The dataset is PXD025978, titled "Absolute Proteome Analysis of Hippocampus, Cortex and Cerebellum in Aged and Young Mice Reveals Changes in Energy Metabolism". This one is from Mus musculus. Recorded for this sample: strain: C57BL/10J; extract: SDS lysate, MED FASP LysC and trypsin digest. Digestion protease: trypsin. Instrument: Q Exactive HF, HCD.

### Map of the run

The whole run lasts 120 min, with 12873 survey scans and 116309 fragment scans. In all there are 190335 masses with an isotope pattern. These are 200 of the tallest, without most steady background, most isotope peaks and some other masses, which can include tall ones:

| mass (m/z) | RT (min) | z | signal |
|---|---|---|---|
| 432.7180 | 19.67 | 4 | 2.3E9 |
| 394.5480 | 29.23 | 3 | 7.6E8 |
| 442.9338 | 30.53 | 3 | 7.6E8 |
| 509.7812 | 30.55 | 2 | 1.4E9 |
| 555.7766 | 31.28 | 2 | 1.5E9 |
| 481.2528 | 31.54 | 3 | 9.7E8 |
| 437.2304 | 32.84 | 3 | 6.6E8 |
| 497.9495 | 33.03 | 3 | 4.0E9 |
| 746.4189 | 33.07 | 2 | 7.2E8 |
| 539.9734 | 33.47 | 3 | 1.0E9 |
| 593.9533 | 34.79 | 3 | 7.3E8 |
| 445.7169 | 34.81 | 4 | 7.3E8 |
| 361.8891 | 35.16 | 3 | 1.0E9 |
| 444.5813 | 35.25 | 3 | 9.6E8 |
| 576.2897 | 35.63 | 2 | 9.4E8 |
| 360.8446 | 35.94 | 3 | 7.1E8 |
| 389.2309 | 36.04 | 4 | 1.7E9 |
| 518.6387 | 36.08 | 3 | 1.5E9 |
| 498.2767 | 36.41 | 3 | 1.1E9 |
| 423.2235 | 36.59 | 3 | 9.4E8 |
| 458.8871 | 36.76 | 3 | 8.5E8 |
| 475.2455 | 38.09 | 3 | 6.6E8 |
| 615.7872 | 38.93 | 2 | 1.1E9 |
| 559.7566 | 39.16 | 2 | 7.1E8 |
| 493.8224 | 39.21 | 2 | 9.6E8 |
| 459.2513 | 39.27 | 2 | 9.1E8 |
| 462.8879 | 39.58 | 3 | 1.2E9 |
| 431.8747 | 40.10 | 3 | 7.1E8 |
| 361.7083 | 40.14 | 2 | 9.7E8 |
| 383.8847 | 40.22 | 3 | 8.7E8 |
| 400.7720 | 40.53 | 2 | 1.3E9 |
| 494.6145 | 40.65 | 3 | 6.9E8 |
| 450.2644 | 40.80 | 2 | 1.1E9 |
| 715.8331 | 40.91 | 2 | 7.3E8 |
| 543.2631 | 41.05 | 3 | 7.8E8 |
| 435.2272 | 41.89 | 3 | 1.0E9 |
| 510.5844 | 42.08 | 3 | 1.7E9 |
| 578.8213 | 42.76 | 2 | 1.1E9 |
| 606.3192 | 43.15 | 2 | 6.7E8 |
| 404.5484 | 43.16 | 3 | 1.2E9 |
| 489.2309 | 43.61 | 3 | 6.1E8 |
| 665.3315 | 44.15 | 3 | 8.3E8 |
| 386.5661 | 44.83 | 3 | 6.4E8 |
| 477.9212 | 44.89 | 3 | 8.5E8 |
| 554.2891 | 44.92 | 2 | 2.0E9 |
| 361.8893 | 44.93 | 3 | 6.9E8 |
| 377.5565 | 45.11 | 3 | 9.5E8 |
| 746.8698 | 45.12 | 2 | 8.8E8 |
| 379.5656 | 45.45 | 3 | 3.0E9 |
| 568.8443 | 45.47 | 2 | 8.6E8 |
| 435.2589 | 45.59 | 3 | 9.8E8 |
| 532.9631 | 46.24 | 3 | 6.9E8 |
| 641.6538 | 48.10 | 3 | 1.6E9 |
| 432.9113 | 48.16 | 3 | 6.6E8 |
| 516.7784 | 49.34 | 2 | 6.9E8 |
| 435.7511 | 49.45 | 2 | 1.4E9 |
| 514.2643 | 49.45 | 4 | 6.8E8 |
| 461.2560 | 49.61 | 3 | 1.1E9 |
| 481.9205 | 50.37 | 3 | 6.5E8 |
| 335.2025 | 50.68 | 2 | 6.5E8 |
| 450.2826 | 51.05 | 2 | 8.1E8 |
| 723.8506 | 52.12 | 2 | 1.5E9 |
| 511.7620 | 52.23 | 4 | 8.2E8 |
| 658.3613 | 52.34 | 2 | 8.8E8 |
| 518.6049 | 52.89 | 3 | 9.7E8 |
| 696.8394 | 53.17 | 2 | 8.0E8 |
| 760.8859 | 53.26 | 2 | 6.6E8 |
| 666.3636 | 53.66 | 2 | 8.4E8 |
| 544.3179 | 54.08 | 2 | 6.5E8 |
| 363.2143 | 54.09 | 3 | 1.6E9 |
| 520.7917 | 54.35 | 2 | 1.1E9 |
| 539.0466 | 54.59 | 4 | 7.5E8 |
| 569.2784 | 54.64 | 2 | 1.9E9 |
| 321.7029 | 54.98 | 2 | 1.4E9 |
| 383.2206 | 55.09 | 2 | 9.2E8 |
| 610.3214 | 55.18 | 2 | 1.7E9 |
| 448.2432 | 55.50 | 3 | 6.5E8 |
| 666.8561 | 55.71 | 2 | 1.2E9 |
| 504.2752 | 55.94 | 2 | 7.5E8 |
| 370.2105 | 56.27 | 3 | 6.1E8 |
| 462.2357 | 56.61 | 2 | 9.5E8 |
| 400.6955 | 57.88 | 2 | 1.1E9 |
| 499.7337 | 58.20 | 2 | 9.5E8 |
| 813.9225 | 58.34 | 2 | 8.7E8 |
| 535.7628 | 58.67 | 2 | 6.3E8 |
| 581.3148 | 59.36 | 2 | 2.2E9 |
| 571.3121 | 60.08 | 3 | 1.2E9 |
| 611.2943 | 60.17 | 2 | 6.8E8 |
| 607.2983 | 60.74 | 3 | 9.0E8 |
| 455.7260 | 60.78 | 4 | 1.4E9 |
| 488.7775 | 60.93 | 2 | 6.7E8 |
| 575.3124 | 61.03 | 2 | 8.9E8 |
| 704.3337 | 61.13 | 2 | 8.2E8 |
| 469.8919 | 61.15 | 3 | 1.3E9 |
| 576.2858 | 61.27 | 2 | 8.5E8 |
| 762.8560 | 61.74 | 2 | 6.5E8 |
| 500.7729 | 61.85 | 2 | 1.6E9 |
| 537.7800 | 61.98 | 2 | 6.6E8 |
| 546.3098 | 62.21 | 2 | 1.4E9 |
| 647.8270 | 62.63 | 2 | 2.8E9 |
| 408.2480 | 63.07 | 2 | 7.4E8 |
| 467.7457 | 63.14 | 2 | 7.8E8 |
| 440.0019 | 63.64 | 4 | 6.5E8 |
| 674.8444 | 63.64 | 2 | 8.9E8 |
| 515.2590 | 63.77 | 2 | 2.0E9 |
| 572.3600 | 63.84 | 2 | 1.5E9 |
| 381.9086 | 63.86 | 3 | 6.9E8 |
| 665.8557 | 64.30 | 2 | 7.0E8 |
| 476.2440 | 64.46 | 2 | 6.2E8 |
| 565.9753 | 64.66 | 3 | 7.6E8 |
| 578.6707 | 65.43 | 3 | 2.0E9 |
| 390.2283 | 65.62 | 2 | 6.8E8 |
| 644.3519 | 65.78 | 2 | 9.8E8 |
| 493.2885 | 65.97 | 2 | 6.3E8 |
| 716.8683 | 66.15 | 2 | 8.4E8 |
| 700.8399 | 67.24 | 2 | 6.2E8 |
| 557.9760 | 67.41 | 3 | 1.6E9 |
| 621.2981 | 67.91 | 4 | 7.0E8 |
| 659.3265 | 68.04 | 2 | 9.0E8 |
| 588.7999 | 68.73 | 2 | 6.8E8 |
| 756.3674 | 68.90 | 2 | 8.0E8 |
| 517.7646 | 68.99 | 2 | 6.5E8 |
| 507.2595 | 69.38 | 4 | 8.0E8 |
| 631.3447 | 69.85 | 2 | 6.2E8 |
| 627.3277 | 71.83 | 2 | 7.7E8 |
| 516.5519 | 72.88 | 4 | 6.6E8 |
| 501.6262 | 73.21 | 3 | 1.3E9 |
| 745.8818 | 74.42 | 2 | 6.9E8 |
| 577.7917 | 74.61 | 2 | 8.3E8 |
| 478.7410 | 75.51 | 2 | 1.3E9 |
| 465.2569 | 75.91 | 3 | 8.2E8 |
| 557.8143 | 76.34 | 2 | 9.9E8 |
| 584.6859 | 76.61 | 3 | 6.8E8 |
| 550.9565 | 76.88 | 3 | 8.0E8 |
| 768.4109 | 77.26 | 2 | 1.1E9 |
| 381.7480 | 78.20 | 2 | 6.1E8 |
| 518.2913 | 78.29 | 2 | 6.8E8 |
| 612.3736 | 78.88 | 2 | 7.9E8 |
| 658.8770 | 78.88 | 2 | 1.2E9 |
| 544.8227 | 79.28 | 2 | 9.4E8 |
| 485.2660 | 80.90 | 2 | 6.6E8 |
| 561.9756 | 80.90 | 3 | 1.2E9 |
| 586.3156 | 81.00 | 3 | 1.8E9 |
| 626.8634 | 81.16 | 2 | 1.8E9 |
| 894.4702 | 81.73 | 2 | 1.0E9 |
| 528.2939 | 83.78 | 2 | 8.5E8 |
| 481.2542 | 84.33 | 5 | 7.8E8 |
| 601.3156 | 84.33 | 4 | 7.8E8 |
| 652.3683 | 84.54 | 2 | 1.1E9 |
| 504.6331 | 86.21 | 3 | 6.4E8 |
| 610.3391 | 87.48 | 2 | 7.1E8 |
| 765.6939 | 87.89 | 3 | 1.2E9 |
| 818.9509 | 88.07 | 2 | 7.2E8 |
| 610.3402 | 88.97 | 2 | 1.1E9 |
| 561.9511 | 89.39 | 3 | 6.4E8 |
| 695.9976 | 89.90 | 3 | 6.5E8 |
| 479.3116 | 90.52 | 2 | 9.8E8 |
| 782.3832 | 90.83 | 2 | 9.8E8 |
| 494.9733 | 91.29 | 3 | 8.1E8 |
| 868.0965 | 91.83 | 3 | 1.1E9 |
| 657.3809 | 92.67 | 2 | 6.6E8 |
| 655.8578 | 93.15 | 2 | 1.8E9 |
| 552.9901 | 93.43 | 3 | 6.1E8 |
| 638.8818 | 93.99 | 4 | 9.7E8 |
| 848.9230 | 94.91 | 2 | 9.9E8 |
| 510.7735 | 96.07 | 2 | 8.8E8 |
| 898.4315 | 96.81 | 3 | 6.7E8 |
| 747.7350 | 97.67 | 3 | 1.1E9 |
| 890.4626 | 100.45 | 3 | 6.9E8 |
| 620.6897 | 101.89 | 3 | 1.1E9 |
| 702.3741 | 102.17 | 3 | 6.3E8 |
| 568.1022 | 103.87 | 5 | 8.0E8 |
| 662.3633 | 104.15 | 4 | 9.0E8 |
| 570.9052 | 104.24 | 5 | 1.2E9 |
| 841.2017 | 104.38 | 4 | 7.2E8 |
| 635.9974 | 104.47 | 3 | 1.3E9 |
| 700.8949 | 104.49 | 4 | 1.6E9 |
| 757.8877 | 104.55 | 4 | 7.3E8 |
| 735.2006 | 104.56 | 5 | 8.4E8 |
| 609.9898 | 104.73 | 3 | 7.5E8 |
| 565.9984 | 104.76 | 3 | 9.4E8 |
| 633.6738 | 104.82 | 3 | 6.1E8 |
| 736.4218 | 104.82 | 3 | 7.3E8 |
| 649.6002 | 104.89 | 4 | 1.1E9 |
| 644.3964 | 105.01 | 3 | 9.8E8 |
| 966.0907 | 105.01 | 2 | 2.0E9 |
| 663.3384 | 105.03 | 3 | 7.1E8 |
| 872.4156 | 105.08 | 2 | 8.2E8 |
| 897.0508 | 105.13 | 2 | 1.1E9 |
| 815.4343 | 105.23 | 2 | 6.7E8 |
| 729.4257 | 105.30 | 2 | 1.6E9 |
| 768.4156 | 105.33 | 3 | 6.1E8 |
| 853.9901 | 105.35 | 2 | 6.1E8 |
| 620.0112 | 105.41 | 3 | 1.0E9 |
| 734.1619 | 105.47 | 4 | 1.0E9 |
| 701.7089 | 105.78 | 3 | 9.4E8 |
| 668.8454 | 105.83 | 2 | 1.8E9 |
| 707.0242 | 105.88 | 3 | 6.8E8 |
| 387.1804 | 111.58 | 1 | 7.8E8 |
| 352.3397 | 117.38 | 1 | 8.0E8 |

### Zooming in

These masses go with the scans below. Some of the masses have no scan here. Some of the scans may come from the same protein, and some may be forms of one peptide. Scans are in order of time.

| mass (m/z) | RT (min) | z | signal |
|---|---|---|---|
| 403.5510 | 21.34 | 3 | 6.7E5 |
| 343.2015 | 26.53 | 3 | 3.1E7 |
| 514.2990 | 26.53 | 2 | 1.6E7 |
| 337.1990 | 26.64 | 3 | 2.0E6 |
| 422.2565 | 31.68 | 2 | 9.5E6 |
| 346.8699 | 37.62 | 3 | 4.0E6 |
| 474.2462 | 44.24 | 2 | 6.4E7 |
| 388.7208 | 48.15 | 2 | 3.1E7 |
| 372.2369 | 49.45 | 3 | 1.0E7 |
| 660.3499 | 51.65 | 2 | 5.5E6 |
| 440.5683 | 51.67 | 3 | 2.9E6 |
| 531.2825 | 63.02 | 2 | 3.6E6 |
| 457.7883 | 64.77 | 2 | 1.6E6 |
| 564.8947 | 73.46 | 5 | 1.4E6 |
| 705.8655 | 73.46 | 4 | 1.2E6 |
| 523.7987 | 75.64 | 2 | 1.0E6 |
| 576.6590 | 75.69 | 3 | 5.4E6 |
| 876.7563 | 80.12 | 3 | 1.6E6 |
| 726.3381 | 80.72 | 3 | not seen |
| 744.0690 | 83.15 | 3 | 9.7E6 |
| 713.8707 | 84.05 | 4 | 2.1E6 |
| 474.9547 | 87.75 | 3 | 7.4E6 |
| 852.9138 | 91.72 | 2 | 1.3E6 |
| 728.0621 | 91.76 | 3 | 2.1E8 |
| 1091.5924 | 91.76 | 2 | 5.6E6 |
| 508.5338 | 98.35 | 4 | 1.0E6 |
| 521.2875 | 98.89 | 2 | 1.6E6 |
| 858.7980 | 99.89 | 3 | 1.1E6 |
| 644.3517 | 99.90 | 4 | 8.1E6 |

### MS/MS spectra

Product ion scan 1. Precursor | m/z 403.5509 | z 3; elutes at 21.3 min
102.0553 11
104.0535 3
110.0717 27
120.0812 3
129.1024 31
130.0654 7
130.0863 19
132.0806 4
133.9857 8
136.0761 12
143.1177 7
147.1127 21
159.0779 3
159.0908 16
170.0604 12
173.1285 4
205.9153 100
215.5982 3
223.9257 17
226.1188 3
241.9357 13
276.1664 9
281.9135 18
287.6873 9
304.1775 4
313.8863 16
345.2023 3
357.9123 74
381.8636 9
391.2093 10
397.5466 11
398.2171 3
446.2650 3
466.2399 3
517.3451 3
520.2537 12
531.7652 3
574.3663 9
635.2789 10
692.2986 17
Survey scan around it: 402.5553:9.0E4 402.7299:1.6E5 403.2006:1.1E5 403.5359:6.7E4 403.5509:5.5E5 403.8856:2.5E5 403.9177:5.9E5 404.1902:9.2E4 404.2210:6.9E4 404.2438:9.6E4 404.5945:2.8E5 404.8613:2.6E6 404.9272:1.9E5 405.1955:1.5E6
Leading candidate: RFSEDGITRK [firm, 99%]
Ion assignments: 102.0553 = immonium E, 120.0812 = immonium F, 129.1024 = y1-H2O, 130.0863 = y1-NH3, 147.1127 = y1, 287.6873 = y5²⁺, 304.1775 = b2, 345.2023 = y6²⁺, 391.2093 = b3, 397.5466 = parent-H2O³⁺, 517.3451 = y4, 520.2537 = b4, 531.7652 = b9²⁺, 574.3663 = y5, 635.2789 = b5, 692.2986 = b6

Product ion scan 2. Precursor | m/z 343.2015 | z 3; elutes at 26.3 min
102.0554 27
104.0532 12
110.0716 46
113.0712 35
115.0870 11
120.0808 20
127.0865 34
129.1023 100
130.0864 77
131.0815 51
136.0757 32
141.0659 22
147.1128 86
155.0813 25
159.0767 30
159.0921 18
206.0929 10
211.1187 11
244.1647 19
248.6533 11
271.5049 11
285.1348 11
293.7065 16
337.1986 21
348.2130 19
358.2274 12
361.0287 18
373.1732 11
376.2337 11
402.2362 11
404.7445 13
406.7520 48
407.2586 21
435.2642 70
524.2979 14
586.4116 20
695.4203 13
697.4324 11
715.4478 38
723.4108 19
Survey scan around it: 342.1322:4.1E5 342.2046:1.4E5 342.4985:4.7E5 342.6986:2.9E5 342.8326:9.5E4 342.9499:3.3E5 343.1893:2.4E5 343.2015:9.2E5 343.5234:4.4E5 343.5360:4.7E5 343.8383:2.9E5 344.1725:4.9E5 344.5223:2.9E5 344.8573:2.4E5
Leading candidate: GTGPEGRIIK [firm, 99%]
Ion assignments: 102.0554 = immonium E, 127.0865 = internal-GP-CO, 129.1023 = y1-H2O, 130.0864 = y1-NH3, 131.0815 = a2, 141.0659 = b2-H2O, 147.1128 = y1, 155.0813 = internal-GP, 159.0767 = b2, 271.5049 = y7³⁺, 293.7065 = y5²⁺, 337.1986 = parent-H2O³⁺, 358.2274 = y6²⁺, 406.7520 = y7²⁺, 435.2642 = y8²⁺, 697.4324 = y6-H2O, 715.4478 = y6

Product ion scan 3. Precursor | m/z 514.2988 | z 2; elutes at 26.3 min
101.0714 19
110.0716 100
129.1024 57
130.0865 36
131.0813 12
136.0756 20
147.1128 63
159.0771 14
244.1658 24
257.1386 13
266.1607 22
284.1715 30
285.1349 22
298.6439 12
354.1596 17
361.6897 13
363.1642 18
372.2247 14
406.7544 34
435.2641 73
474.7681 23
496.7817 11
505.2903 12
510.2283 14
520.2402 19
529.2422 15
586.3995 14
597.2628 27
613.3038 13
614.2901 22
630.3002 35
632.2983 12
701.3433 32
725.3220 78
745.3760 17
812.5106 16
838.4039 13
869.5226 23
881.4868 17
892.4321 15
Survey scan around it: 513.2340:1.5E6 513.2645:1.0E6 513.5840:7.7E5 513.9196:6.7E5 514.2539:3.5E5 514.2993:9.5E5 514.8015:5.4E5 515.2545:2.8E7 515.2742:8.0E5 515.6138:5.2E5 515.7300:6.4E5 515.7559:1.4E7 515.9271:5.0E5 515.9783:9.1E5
Same neutral mass as scan 2, at another charge and at about the same time. Recurring here: that scan's b2, y1, y7²⁺ and y8²⁺.
Leading candidate: GTGPEGRIIK [good, 90%]
Ion assignments: 129.1024 = y1-H2O, 130.0865 = y1-NH3, 131.0813 = a2, 147.1128 = y1, 159.0771 = b2, 406.7544 = y7²⁺, 435.2641 = y8²⁺, 505.2903 = parent-H2O²⁺, 586.3995 = y5, 812.5106 = y7, 869.5226 = y8, 881.4868 = b9

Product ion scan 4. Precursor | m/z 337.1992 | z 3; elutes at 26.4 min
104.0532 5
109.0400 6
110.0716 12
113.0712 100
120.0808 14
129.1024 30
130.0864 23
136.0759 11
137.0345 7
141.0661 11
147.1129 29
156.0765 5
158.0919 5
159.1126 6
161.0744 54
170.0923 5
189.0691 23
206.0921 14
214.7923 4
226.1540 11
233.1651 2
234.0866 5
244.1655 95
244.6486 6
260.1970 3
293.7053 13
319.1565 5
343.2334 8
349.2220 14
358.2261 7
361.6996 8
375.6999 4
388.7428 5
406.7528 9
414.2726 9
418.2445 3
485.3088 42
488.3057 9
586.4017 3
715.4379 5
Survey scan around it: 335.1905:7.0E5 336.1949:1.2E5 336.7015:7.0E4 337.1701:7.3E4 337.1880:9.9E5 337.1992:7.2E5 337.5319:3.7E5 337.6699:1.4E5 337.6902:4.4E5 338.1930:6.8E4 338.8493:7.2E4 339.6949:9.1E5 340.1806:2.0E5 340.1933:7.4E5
Compared with scan 2, this peptide measures about 18.01 Da lighter. Recurring here: that scan's y1, y5²⁺, y6²⁺ and y7²⁺. Shifted by that mass: that scan's b2 to 141.0661.
Leading candidate: GT[Dehydrated]GPEGRIIK [good, 85%]
Ion assignments: 113.0712 = a2, 129.1024 = y1-H2O, 130.0864 = y1-NH3, 141.0661 = b2, 147.1129 = y1, 170.0923 = a3, 260.1970 = y2, 293.7053 = y5²⁺, 319.1565 = b7²⁺, 349.2220 = y6-H2O²⁺, 358.2261 = y6²⁺, 375.6999 = b8²⁺, 406.7528 = y7²⁺, 586.4017 = y5

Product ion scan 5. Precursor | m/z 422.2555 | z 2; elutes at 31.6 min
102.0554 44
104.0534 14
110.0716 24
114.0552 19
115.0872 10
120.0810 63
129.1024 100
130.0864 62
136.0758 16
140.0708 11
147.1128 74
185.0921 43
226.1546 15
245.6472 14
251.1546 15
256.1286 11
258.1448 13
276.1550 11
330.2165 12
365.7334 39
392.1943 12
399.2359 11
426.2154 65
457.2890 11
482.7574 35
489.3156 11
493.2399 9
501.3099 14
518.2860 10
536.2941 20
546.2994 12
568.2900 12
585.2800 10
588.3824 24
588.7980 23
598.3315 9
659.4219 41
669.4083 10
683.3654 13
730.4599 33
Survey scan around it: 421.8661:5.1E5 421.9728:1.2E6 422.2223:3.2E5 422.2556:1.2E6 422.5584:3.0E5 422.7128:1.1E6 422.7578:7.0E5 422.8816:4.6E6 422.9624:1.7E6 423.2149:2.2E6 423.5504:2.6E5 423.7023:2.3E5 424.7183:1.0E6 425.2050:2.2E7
Leading candidate: [Acetyl]-AAAVRSVK [firm, 99%]
Ion assignments: 114.0552 = b1, 129.1024 = y1-H2O, 130.0864 = y1-NH3, 147.1128 = y1, 185.0921 = b2, 256.1286 = b3, 330.2165 = y6²⁺, 365.7334 = y7²⁺, 489.3156 = y4, 588.3824 = y5, 598.3315 = b6, 659.4219 = y6, 730.4599 = y7

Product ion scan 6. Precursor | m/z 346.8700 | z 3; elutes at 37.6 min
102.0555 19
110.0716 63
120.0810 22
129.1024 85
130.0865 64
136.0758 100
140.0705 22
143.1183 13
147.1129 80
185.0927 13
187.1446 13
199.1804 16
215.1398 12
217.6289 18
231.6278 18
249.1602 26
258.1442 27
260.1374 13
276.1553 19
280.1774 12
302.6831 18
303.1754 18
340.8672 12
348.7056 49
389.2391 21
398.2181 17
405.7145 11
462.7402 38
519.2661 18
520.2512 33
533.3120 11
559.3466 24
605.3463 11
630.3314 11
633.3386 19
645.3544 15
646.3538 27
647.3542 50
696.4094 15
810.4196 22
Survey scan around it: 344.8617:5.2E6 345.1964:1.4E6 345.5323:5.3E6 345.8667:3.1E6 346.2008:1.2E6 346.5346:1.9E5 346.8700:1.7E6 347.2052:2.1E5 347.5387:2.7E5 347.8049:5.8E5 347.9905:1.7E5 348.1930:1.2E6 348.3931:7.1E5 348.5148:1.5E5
Leading candidate: QTIHGILEK [firm, 99%]
Ion assignments: 102.0555 = immonium E, 110.0716 = immonium H, 129.1024 = y1-H2O, 130.0865 = y1-NH3, 147.1129 = y1, 187.1446 = internal-TI-CO, 215.1398 = internal-TI, 231.6278 = b4-H2O²⁺, 258.1442 = y2-H2O, 260.1374 = b5-H2O²⁺, 276.1553 = y2, 280.1774 = y5²⁺, 340.8672 = parent-H2O³⁺, 348.7056 = y6²⁺, 389.2391 = y3, 519.2661 = b5-H2O, 520.2512 = b5-NH3, 559.3466 = y5, 633.3386 = b6-NH3, 696.4094 = y6

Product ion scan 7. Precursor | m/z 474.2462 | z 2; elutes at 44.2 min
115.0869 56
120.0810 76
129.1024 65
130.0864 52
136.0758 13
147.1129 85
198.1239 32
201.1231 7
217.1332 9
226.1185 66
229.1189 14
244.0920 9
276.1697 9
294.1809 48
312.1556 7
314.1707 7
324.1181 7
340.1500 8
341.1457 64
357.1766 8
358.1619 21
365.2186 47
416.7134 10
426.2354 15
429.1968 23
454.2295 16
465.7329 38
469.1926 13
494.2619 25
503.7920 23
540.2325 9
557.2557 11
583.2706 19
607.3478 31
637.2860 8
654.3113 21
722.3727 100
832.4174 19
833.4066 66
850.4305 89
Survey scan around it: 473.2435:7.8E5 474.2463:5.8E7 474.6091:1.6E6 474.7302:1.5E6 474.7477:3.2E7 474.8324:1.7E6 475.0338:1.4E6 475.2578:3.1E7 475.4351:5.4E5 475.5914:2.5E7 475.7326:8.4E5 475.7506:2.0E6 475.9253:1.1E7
Leading candidate: PQDIEAFK [firm, 99%]
Ion assignments: 120.0810 = immonium F, 129.1024 = y1-H2O, 130.0864 = y1-NH3, 147.1129 = y1, 198.1239 = a2, 201.1231 = internal-DI-CO, 226.1185 = b2, 229.1189 = internal-DI, 244.0920 = internal-QD, 276.1697 = y2-H2O, 294.1809 = y2, 314.1707 = internal-IEA, 324.1181 = b3-NH3, 340.1500 = internal-DIE-H2O, 341.1457 = b3, 357.1766 = internal-QDI, 358.1619 = internal-DIE, 365.2186 = y3, 416.7134 = y7-H2O²⁺, 426.2354 = a4, 429.1968 = internal-DIEA, 454.2295 = b4, 465.7329 = parent-NH3²⁺, 494.2619 = y4, 583.2706 = b5, 607.3478 = y5, 637.2860 = b6-NH3, 654.3113 = b6, 722.3727 = y6, 832.4174 = y7-H2O, 833.4066 = y7-NH3, 850.4305 = y7

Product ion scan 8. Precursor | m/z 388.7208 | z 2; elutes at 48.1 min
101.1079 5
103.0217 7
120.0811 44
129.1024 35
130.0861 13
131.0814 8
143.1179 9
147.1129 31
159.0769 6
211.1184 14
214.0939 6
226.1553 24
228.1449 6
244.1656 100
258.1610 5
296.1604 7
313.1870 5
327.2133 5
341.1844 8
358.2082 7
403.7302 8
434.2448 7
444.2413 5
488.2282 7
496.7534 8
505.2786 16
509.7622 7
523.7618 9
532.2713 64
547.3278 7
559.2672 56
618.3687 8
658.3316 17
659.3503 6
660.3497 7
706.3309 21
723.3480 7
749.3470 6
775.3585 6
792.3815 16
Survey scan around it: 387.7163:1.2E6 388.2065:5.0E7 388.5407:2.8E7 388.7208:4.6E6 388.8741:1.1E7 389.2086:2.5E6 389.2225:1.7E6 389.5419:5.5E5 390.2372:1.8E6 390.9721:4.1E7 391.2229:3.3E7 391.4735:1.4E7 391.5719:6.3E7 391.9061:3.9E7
Leading candidate: ASALACLK [good, 90%]
Ion assignments: 101.1079 = immonium K, 129.1024 = y1-H2O, 130.0861 = y1-NH3, 131.0814 = a2, 147.1129 = y1, 159.0769 = b2, 434.2448 = y4, 547.3278 = y5, 618.3687 = y6

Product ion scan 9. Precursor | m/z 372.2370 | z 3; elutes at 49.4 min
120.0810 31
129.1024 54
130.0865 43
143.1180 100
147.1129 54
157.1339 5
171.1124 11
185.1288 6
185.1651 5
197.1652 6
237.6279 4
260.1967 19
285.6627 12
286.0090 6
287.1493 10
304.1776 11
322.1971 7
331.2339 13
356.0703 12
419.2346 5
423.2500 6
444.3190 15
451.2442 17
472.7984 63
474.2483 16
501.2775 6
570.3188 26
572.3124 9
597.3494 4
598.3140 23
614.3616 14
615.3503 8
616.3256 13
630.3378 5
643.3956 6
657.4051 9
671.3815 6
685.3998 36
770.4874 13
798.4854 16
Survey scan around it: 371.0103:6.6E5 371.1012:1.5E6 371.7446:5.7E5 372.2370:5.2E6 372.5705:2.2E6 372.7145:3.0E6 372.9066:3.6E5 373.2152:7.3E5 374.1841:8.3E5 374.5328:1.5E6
Leading candidate: GIGRSTVLALK [firm, 99%]
Ion assignments: 129.1024 = y1-H2O, 130.0865 = y1-NH3, 143.1180 = a2, 147.1129 = y1, 157.1339 = internal-LA-CO, 171.1124 = b2, 185.1288 = internal-LA, 260.1967 = y2, 331.2339 = y3, 444.3190 = y4, 472.7984 = y9²⁺, 572.3124 = b6, 671.3815 = b7

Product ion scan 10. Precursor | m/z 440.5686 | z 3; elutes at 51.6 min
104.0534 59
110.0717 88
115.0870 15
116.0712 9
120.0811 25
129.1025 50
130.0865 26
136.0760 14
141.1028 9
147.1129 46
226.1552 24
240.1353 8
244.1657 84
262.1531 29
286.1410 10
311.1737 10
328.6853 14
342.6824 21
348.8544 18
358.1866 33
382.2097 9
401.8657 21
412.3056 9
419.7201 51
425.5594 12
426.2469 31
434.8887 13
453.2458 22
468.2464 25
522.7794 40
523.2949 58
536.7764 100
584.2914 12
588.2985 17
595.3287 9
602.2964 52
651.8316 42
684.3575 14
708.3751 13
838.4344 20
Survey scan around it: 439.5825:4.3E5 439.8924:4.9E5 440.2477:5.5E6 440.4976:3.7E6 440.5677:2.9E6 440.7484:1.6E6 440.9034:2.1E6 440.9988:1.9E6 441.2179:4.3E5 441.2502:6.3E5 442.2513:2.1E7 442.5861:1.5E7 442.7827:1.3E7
Leading candidate: AAPAAAAAMAPPGPR [firm, 99%]
Ion assignments: 104.0534 = immonium M, 115.0870 = a2, 240.1353 = b3, 262.1531 = y5²⁺, 311.1737 = b4, 382.2097 = b5, 426.2469 = y4, 434.8887 = parent-NH3³⁺, 453.2458 = b6, 523.2949 = y5, 595.3287 = b8

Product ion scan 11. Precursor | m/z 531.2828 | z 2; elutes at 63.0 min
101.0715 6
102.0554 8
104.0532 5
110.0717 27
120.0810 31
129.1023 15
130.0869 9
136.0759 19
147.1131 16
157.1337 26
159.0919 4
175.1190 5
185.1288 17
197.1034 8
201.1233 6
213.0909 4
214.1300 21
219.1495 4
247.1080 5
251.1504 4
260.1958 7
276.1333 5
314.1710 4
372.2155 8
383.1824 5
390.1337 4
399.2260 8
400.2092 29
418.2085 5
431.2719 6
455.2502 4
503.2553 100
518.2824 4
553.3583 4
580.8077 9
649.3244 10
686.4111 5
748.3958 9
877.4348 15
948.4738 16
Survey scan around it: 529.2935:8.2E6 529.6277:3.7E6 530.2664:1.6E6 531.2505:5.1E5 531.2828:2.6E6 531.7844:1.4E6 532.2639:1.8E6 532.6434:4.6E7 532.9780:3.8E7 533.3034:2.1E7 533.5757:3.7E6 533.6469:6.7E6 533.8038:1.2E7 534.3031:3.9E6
Leading candidate: IAEVMEELK [firm, 99%]
Ion assignments: 102.0554 = immonium E, 104.0532 = immonium M, 129.1023 = y1-H2O, 130.0869 = y1-NH3, 147.1131 = y1, 157.1337 = a2, 185.1288 = b2, 260.1958 = y2, 314.1710 = b3, 372.2155 = y3-NH3, 390.1337 = internal-MEE, 518.2824 = y4, 649.3244 = y5, 748.3958 = y6, 877.4348 = y7, 948.4738 = y8

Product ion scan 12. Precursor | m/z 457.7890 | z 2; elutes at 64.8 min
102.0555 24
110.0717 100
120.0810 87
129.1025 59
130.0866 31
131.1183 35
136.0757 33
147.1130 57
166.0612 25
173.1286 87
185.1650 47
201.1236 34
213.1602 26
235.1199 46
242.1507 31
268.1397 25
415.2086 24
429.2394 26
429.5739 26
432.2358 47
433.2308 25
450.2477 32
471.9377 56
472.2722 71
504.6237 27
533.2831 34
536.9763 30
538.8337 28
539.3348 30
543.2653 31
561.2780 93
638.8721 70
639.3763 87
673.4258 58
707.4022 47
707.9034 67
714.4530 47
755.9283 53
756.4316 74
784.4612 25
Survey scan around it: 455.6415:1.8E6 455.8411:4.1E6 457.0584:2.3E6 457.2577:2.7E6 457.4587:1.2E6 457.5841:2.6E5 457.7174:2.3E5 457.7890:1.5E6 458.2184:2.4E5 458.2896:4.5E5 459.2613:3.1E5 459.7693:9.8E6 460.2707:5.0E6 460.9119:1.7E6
Leading candidate: LQVNLLSK [good, 90%]
Ion assignments: 129.1025 = y1-H2O, 130.0866 = y1-NH3, 147.1130 = y1, 242.1507 = b2, 673.4258 = y6, 784.4612 = y7-NH3

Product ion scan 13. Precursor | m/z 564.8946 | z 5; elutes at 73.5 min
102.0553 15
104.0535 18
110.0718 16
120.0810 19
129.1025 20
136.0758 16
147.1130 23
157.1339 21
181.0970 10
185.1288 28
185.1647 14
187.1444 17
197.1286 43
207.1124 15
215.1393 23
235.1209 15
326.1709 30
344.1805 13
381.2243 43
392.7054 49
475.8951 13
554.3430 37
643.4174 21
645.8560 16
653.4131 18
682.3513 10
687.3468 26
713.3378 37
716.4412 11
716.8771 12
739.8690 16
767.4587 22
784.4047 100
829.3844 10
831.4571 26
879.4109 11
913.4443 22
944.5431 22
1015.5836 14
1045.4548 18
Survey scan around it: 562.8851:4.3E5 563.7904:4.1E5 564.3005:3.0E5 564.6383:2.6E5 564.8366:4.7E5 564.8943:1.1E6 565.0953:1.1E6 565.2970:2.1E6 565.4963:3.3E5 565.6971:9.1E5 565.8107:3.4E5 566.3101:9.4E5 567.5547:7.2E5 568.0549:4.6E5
Leading candidate: IRVNAVNPTVVMTPMGRTNWSDPHK [good, 90%]
Ion assignments: 104.0535 = immonium M, 110.0718 = immonium H, 129.1025 = y1-H2O, 147.1130 = y1, 381.2243 = y3, 475.8951 = y12³⁺, 554.3430 = b5, 653.4131 = b6, 713.3378 = y12²⁺, 767.4587 = b7, 829.3844 = y14²⁺

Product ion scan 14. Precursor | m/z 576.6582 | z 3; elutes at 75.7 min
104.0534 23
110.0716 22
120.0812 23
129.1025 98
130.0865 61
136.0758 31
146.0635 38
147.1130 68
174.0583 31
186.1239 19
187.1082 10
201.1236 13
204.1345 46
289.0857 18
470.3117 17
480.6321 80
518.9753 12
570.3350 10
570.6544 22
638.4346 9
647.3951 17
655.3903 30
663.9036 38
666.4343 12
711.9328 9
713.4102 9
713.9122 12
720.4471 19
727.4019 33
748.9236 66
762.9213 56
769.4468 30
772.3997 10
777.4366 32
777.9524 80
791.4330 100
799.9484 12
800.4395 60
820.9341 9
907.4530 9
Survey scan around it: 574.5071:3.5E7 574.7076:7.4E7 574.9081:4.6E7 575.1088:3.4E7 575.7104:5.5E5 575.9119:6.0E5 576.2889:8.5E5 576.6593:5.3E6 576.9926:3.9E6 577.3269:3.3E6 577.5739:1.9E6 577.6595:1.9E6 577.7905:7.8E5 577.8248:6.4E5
Leading candidate: [Acetyl]-MDLGLAGRRALVTGAGK [good, 90%]
Ion assignments: 104.0534 = immonium M, 129.1025 = y1-H2O, 130.0865 = y1-NH3, 146.0635 = a1, 147.1130 = y1, 174.0583 = b1, 186.1239 = y2-H2O, 187.1082 = y2-NH3, 201.1236 = internal-VT, 204.1345 = y2, 289.0857 = b2, 480.6321 = y15³⁺, 518.9753 = y16³⁺, 570.3350 = y12-NH3²⁺, 570.6544 = parent-H2O³⁺, 655.3903 = y14-NH3²⁺, 663.9036 = y14²⁺, 711.9328 = y15-NH3²⁺, 720.4471 = y15²⁺, 727.4019 = b14²⁺, 762.9213 = b15²⁺, 769.4468 = y16-NH3²⁺, 777.9524 = y16²⁺, 791.4330 = b16²⁺

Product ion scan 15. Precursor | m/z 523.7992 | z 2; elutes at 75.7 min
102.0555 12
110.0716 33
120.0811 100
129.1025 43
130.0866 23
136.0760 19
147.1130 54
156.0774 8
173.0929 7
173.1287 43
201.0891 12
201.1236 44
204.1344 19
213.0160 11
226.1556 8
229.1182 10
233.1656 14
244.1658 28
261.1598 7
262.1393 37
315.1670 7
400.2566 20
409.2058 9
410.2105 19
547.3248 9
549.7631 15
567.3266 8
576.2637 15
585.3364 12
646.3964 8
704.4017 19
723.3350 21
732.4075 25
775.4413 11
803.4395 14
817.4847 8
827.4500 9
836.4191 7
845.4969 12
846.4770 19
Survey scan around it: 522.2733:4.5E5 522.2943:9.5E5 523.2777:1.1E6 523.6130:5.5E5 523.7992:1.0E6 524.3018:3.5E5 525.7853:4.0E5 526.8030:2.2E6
Leading candidate: SLAEVFPVGK [firm, 99%]
Ion assignments: 102.0555 = immonium E, 120.0811 = immonium F, 129.1025 = y1-H2O, 130.0866 = y1-NH3, 147.1130 = y1, 173.0929 = internal-AE-CO, 173.1287 = a2, 201.0891 = internal-AE, 201.1236 = b2, 204.1344 = y2, 229.1182 = internal-EV, 244.1658 = a3, 400.2566 = y4, 547.3248 = y5, 646.3964 = y6, 775.4413 = y7, 846.4770 = y8

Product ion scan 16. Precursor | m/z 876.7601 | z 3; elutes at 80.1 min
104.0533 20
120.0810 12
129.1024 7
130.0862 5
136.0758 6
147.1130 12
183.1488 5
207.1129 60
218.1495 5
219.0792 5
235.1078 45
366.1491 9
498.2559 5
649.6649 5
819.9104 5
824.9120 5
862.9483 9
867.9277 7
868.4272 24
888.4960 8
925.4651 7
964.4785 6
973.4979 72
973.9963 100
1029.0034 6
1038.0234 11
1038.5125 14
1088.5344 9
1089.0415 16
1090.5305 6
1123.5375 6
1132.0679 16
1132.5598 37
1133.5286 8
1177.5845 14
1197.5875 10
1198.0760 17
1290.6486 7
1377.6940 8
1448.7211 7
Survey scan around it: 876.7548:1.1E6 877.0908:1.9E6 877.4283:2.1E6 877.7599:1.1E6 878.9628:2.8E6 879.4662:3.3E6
Leading candidate: SFMSTEPLSAEASLSSDSQRLGEAK [firm, 99%]
Ion assignments: 104.0533 = immonium M, 120.0810 = immonium F, 129.1024 = y1-H2O, 130.0862 = y1-NH3, 147.1130 = y1, 207.1129 = a2, 218.1495 = y2, 219.0792 = internal-MS, 235.1078 = b2, 366.1491 = b3, 498.2559 = internal-PLSAE, 824.9120 = y16²⁺, 868.4272 = y17²⁺, 888.4960 = y8, 964.4785 = y19-H2O²⁺, 973.4979 = y19²⁺, 973.9963 = y19²⁺ M+1, 1029.0034 = y20-H2O²⁺, 1038.0234 = y20²⁺, 1088.5344 = y21²⁺, 1089.0415 = y21²⁺ M+1, 1090.5305 = y10, 1123.5375 = y22-NH3²⁺, 1132.0679 = y22²⁺, 1132.5598 = y22²⁺ M+1, 1177.5845 = y11, 1197.5875 = y23²⁺, 1290.6486 = y12, 1377.6940 = y13, 1448.7211 = y14

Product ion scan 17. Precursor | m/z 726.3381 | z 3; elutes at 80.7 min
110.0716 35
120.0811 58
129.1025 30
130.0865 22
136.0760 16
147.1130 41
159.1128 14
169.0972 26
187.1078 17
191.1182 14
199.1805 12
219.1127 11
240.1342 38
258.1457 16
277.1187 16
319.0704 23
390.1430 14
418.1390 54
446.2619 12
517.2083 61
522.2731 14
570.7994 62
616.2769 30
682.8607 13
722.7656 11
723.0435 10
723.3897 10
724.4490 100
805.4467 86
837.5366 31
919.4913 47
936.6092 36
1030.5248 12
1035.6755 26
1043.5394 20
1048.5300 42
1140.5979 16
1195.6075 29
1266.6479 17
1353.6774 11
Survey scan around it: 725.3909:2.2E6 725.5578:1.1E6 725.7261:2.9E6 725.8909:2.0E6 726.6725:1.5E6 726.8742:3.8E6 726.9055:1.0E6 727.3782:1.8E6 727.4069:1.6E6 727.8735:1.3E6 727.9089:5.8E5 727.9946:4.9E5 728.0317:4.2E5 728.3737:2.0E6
Leading candidate: AAGEECPMFTPPGGETVEQVK [tentative, 60%]
Ion assignments: 120.0811 = immonium F, 129.1025 = y1-H2O, 130.0865 = y1-NH3, 147.1130 = y1, 522.2731 = y10²⁺, 570.7994 = y11²⁺, 1043.5394 = y10, 1140.5979 = y11

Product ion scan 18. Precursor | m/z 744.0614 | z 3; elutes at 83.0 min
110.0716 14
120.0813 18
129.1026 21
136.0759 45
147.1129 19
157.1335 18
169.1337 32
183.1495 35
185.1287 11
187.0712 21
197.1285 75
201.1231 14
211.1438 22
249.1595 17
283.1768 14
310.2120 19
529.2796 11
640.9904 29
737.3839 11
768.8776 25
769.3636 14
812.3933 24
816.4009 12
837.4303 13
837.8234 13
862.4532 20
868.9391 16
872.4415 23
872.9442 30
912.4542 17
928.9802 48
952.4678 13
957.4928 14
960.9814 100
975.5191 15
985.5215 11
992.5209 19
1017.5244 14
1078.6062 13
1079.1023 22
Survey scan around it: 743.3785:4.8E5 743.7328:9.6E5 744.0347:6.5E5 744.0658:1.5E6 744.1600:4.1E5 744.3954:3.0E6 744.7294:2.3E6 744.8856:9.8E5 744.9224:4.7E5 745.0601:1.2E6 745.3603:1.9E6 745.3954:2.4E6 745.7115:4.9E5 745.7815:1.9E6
Leading candidate: VPLPSLSPTM[Oxidation]QAGTIARW[Dioxidation]EK [speculative, 35%]
Ion assignments: 129.1026 = y1-H2O, 147.1129 = y1, 157.1335 = internal-IA-CO, 169.1337 = a2, 183.1495 = internal-PL-CO, 185.1287 = internal-IA, 197.1285 = b2, 201.1231 = internal-SL, 211.1438 = internal-PL, 310.2120 = b3, 640.9904 = y17³⁺, 768.8776 = y13²⁺, 812.3933 = y14²⁺, 868.9391 = y15²⁺, 912.4542 = y16²⁺, 928.9802 = y17-CH4SO²⁺, 952.4678 = y17-NH3²⁺, 960.9814 = y17²⁺, 985.5215 = y18-CH4SO²⁺, 992.5209 = y8, 1017.5244 = y18²⁺

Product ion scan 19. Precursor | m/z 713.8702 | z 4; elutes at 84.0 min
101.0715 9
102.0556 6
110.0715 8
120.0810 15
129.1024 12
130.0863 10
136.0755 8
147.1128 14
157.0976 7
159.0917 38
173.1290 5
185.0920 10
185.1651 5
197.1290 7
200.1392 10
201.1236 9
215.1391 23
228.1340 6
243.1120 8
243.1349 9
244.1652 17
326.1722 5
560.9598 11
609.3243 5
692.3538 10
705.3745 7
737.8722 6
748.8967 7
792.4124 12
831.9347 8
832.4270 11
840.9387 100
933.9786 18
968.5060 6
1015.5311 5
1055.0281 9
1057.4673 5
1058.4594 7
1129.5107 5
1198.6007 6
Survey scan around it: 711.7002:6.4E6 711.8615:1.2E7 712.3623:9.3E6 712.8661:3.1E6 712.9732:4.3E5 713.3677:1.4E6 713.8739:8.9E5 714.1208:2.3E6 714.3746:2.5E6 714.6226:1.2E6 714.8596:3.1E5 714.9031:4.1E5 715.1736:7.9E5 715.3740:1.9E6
Leading candidate: ELTTSLVNQWPSLSTLHRPEGASNSK [good, 90%]
Ion assignments: 101.0715 = immonium Q, 102.0556 = a1, 110.0715 = immonium H, 129.1024 = y1-H2O, 130.0863 = y1-NH3, 147.1128 = y1, 157.0976 = internal-PS-CO, 159.0917 = immonium W, 173.1290 = internal-SL-CO, 185.0920 = internal-PS, 201.1236 = internal-SL, 215.1391 = a2, 243.1349 = b2, 326.1722 = b3-H2O, 560.9598 = y16³⁺, 692.3538 = y13²⁺, 748.8967 = y14²⁺, 792.4124 = y15²⁺, 831.9347 = y16-H2O²⁺, 832.4270 = y16-NH3²⁺, 840.9387 = y16²⁺, 933.9786 = y17²⁺, 968.5060 = b9-H2O, 1055.0281 = y19²⁺

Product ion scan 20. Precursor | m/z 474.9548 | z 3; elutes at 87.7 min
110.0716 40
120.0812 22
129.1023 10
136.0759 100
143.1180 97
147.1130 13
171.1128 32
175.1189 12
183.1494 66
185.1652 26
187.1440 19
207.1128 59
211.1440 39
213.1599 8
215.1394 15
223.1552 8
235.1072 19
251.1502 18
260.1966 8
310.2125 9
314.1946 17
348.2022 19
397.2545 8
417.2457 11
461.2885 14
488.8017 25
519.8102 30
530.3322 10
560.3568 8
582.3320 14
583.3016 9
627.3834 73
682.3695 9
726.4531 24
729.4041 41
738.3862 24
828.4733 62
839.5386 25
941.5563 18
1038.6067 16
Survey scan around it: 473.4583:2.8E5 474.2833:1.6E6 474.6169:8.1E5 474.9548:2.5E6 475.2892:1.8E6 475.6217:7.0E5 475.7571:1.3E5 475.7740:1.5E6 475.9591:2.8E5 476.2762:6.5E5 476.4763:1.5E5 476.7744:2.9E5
Leading candidate: GLITPIVFNAHIK [firm, 99%]
Ion assignments: 110.0716 = immonium H, 120.0812 = immonium F, 129.1023 = y1-H2O, 143.1180 = a2, 147.1130 = y1, 171.1128 = b2, 260.1966 = y2, 310.2125 = internal-PIV, 397.2545 = y3, 519.8102 = y9²⁺, 582.3320 = y5, 729.4041 = y6, 828.4733 = y7, 941.5563 = y8, 1038.6067 = y9

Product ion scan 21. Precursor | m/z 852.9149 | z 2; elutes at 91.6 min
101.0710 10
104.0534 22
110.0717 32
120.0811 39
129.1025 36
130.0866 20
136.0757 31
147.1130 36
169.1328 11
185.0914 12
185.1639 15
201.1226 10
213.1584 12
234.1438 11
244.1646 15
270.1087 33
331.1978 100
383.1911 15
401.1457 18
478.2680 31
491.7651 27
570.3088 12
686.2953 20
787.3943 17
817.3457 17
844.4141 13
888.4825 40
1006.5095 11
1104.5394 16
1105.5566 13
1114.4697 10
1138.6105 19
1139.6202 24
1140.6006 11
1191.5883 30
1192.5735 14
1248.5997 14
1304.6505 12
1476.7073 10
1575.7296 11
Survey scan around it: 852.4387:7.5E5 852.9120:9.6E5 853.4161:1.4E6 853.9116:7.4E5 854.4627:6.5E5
Leading candidate: MPGDLSTDPEALFPSK [firm, 99%]
Ion assignments: 104.0534 = immonium M, 120.0811 = immonium F, 129.1025 = y1-H2O, 130.0866 = y1-NH3, 147.1130 = y1, 185.0914 = internal-PS, 201.1226 = internal-LS, 234.1438 = y2, 270.1087 = internal-PGD, 331.1978 = y3, 383.1911 = internal-PGDL, 401.1457 = b4, 478.2680 = y4, 787.3943 = y15²⁺, 817.3457 = b8, 844.4141 = parent-NH3²⁺, 888.4825 = y8, 1104.5394 = y10, 1114.4697 = b11, 1191.5883 = y11, 1304.6505 = y12, 1476.7073 = y14

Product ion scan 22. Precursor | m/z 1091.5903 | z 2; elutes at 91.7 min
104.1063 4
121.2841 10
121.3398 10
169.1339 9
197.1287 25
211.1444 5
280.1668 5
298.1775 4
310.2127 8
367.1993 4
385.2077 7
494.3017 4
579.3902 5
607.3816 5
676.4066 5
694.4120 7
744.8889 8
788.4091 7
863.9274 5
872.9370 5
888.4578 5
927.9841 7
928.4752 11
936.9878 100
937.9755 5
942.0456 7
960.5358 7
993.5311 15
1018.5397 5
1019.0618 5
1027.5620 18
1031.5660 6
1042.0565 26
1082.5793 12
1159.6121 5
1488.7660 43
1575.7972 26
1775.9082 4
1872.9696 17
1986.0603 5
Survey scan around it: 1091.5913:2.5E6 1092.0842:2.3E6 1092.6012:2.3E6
Leading candidate: VPLPSLSPTMQAGTIARWEK [firm, 99%]
Ion assignments: 169.1339 = a2, 197.1287 = b2, 211.1444 = internal-PL, 280.1668 = internal-LPS-H2O, 298.1775 = internal-LPS, 310.2127 = b3, 385.2077 = internal-PSLS, 494.3017 = b5, 579.3902 = a6, 607.3816 = b6, 676.4066 = b7-H2O, 694.4120 = b7, 744.8889 = y13²⁺, 788.4091 = y14²⁺, 888.4578 = y16²⁺, 927.9841 = y17-H2O²⁺, 928.4752 = y17-NH3²⁺, 936.9878 = y17²⁺, 960.5358 = y8, 993.5311 = y18²⁺, 1018.5397 = b19²⁺, 1031.5660 = y9, 1042.0565 = y19²⁺, 1082.5793 = parent-H2O²⁺, 1159.6121 = y10, 1488.7660 = y13, 1575.7972 = y14, 1775.9082 = y16, 1872.9696 = y17, 1986.0603 = y18

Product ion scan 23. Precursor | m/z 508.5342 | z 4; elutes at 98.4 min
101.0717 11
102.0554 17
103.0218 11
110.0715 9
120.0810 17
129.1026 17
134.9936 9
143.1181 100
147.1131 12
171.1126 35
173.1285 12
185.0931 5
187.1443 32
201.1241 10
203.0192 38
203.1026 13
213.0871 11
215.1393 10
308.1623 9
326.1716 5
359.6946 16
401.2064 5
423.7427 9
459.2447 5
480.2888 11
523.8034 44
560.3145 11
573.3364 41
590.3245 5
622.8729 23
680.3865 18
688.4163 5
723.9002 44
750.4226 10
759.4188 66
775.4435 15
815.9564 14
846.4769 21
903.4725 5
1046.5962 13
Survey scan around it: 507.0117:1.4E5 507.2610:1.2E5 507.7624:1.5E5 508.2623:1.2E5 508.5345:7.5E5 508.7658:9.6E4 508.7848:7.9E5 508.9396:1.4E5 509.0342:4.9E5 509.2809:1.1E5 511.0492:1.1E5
Leading candidate: GLETIASDVVSLASKAREGK [firm, 99%]
Ion assignments: 102.0554 = immonium E, 129.1026 = y1-H2O, 143.1181 = a2, 147.1131 = y1, 171.1126 = b2, 173.1285 = internal-SL-CO, 187.1443 = internal-TI-CO, 201.1241 = internal-SL, 215.1393 = internal-TI, 401.2064 = b4, 423.7427 = y8²⁺, 480.2888 = y9²⁺, 523.8034 = y10²⁺, 560.3145 = y5, 573.3364 = y11²⁺, 622.8729 = y12²⁺, 680.3865 = y13²⁺, 688.4163 = y6, 723.9002 = y14²⁺, 750.4226 = y15-H2O²⁺, 759.4188 = y15²⁺, 775.4435 = y7, 815.9564 = y16²⁺, 846.4769 = y8, 1046.5962 = y10

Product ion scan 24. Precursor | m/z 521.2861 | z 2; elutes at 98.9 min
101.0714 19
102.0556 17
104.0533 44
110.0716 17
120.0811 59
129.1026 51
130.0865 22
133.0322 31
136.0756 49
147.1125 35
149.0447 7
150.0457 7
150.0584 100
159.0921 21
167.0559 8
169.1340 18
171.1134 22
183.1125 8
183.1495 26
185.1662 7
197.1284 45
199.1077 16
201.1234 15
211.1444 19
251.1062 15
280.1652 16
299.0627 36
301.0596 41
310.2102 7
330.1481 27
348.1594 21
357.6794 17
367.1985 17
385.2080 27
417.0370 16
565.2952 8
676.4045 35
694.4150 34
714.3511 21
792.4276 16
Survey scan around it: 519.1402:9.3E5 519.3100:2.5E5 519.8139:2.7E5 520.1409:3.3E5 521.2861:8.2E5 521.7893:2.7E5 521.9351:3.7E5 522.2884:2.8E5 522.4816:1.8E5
Compared with scan 22, this peptide measures about 1140.61 Da lighter. The peaks in common include scan 22's b2, b3 and b7. Shifted by that mass: that scan's y13 to 348.1594 (y3 here).
Leading candidate: VPLPSLSPTM [firm, 99%]
Ion assignments: 104.0533 = immonium M, 150.0584 = y1, 169.1340 = a2, 197.1284 = b2, 251.1062 = y2, 310.2102 = b3, 330.1481 = y3-H2O, 348.1594 = y3, 385.2080 = internal-PSLS, 676.4045 = b7-H2O, 694.4150 = b7, 714.3511 = y7-H2O

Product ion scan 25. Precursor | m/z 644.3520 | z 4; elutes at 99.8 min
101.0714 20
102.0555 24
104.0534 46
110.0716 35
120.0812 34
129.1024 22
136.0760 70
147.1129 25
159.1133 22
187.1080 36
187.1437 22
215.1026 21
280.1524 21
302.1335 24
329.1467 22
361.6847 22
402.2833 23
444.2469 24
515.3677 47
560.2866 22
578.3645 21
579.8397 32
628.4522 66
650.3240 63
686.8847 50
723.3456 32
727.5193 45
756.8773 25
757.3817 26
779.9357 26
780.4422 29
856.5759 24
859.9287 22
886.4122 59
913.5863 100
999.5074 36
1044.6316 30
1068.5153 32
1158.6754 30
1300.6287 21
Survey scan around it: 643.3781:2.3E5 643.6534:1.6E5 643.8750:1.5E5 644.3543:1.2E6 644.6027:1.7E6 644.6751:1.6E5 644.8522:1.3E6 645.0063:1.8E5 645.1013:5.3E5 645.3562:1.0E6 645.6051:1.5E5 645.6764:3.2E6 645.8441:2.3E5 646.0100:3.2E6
Leading candidate: QTIPHYYLSVDVNMGEVLLVRK [firm, 99%]
Ion assignments: 101.0714 = a1, 102.0555 = immonium E, 104.0534 = immonium M, 110.0716 = immonium H, 129.1024 = y1-H2O, 136.0760 = immonium Y, 147.1129 = y1, 159.1133 = internal-SV-CO, 187.1080 = internal-SV, 215.1026 = internal-VD, 280.1524 = b5-H2O²⁺, 302.1335 = internal-SVD, 329.1467 = internal-DVN, 361.6847 = b6-H2O²⁺, 402.2833 = y3, 515.3677 = y4, 560.2866 = b5-NH3, 579.8397 = y10²⁺, 628.4522 = y5, 650.3240 = b11-H2O²⁺, 686.8847 = y12²⁺, 723.3456 = b6-NH3, 727.5193 = y6, 756.8773 = b13-H2O²⁺, 757.3817 = b13-NH3²⁺, 779.9357 = y14²⁺, 780.4422 = y14²⁺ M+1, 856.5759 = y7, 859.9287 = b15²⁺, 886.4122 = b7-NH3, 913.5863 = y8, 999.5074 = b8-NH3, 1044.6316 = y9, 1158.6754 = y10, 1300.6287 = b11-NH3

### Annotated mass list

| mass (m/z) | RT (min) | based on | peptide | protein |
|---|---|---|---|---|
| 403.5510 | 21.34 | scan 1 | RFSEDGITRK | Kndc1 |
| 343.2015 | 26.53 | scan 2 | GTGPEGRIIK | Dlat |
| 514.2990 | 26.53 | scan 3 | GTGPEGRIIK | Dlat |
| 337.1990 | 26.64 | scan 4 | GT[Dehydrated]GPEGRIIK | Dlat |
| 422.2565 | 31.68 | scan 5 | [Acetyl]-AAAVRSVK | Hsd17b10 |
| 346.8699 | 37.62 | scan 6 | QTIHGILEK | Tigar |
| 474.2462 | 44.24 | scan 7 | PQDIEAFK | Dlat |
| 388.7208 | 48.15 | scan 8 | ASALACLK | Dlat |
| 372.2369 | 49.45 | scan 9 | GIGRSTVLALK | Dcxr |
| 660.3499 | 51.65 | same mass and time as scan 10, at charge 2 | AAPAAAAAMAPPGPR | Dlat |
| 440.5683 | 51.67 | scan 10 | AAPAAAAAMAPPGPR | Dlat |
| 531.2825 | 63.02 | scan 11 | IAEVMEELK | Kndc1 |
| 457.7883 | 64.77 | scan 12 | LQVNLLSK | Kndc1 |
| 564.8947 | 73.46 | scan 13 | IRVNAVNPTVVMTPMGRTNWSDPHK | Dcxr |
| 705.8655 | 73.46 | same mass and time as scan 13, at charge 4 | IRVNAVNPTVVMTPMGRTNWSDPHK | Dcxr |
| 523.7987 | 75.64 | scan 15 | SLAEVFPVGK | Tigar |
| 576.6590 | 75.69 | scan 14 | [Acetyl]-MDLGLAGRRALVTGAGK | Dcxr |
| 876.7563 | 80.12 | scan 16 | SFMSTEPLSAEASLSSDSQRLGEAK | Rundc3a |
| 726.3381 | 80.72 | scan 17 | AAGEECPMFTPPGGETVEQVK (uncertain) | Tigar, if the peptide is right |
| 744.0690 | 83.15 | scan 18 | VPLPSLSPTM[Oxidation]QAGTIARW[Dioxidation]EK (only a guess) | Dlat, if the peptide is right |
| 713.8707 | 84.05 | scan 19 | ELTTSLVNQWPSLSTLHRPEGASNSK | Rundc3a |
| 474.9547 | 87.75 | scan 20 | GLITPIVFNAHIK | Dlat |
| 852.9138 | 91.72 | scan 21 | MPGDLSTDPEALFPSK | Kndc1 |
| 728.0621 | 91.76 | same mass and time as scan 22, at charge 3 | VPLPSLSPTMQAGTIARWEK | Dlat |
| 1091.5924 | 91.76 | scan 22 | VPLPSLSPTMQAGTIARWEK | Dlat |
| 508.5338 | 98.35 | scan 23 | GLETIASDVVSLASKAREGK | Dlat |
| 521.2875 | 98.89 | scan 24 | VPLPSLSPTM | Dlat |
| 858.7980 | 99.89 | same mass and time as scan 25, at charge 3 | QTIPHYYLSVDVNMGEVLLVRK | Dlat |
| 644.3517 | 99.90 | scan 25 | QTIPHYYLSVDVNMGEVLLVRK | Dlat |

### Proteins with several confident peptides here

- Scans 1, 11, 12 and 21: 4 peptides of Kinase non-catalytic C-lobe domain-containing protein 1 (Kndc1, Q0KK55). These scans cover residues 229-244, 1396-1405, 1553-1560 and 1602-1610 of its 1742 residues.
- Scans 2, 3, 4, 7, 8, 10, 20, 22, 23, 24 and 25: 9 peptides of Dihydrolipoyllysine-residue acetyltransferase component of pyruvate dehydrogenase complex, mitochondrial (Dlat, Q8BMF4). These scans cover residues 93-112, 169-176, 372-381, 392-406, 436-457, 478-485 and 515-547 of its 642 residues. Scan 18 may belong here too.
- Scans 6 and 15: 2 peptides of Fructose-2,6-bisphosphatase TIGAR (Tigar, Q8BZA9). These scans cover residues 64-72 and 165-174 of its 269 residues. Scan 17 may belong here too.
- Scans 9, 13 and 14: 3 peptides of L-xylulose reductase (Dcxr, Q91X52). These scans cover residues 1-28 and 172-196 of its 244 residues.
- Scans 16 and 19: 2 peptides of RUN domain-containing protein 3A (Rundc3a, O08576). These scans cover residues 335-360 and 366-390 of its 446 residues.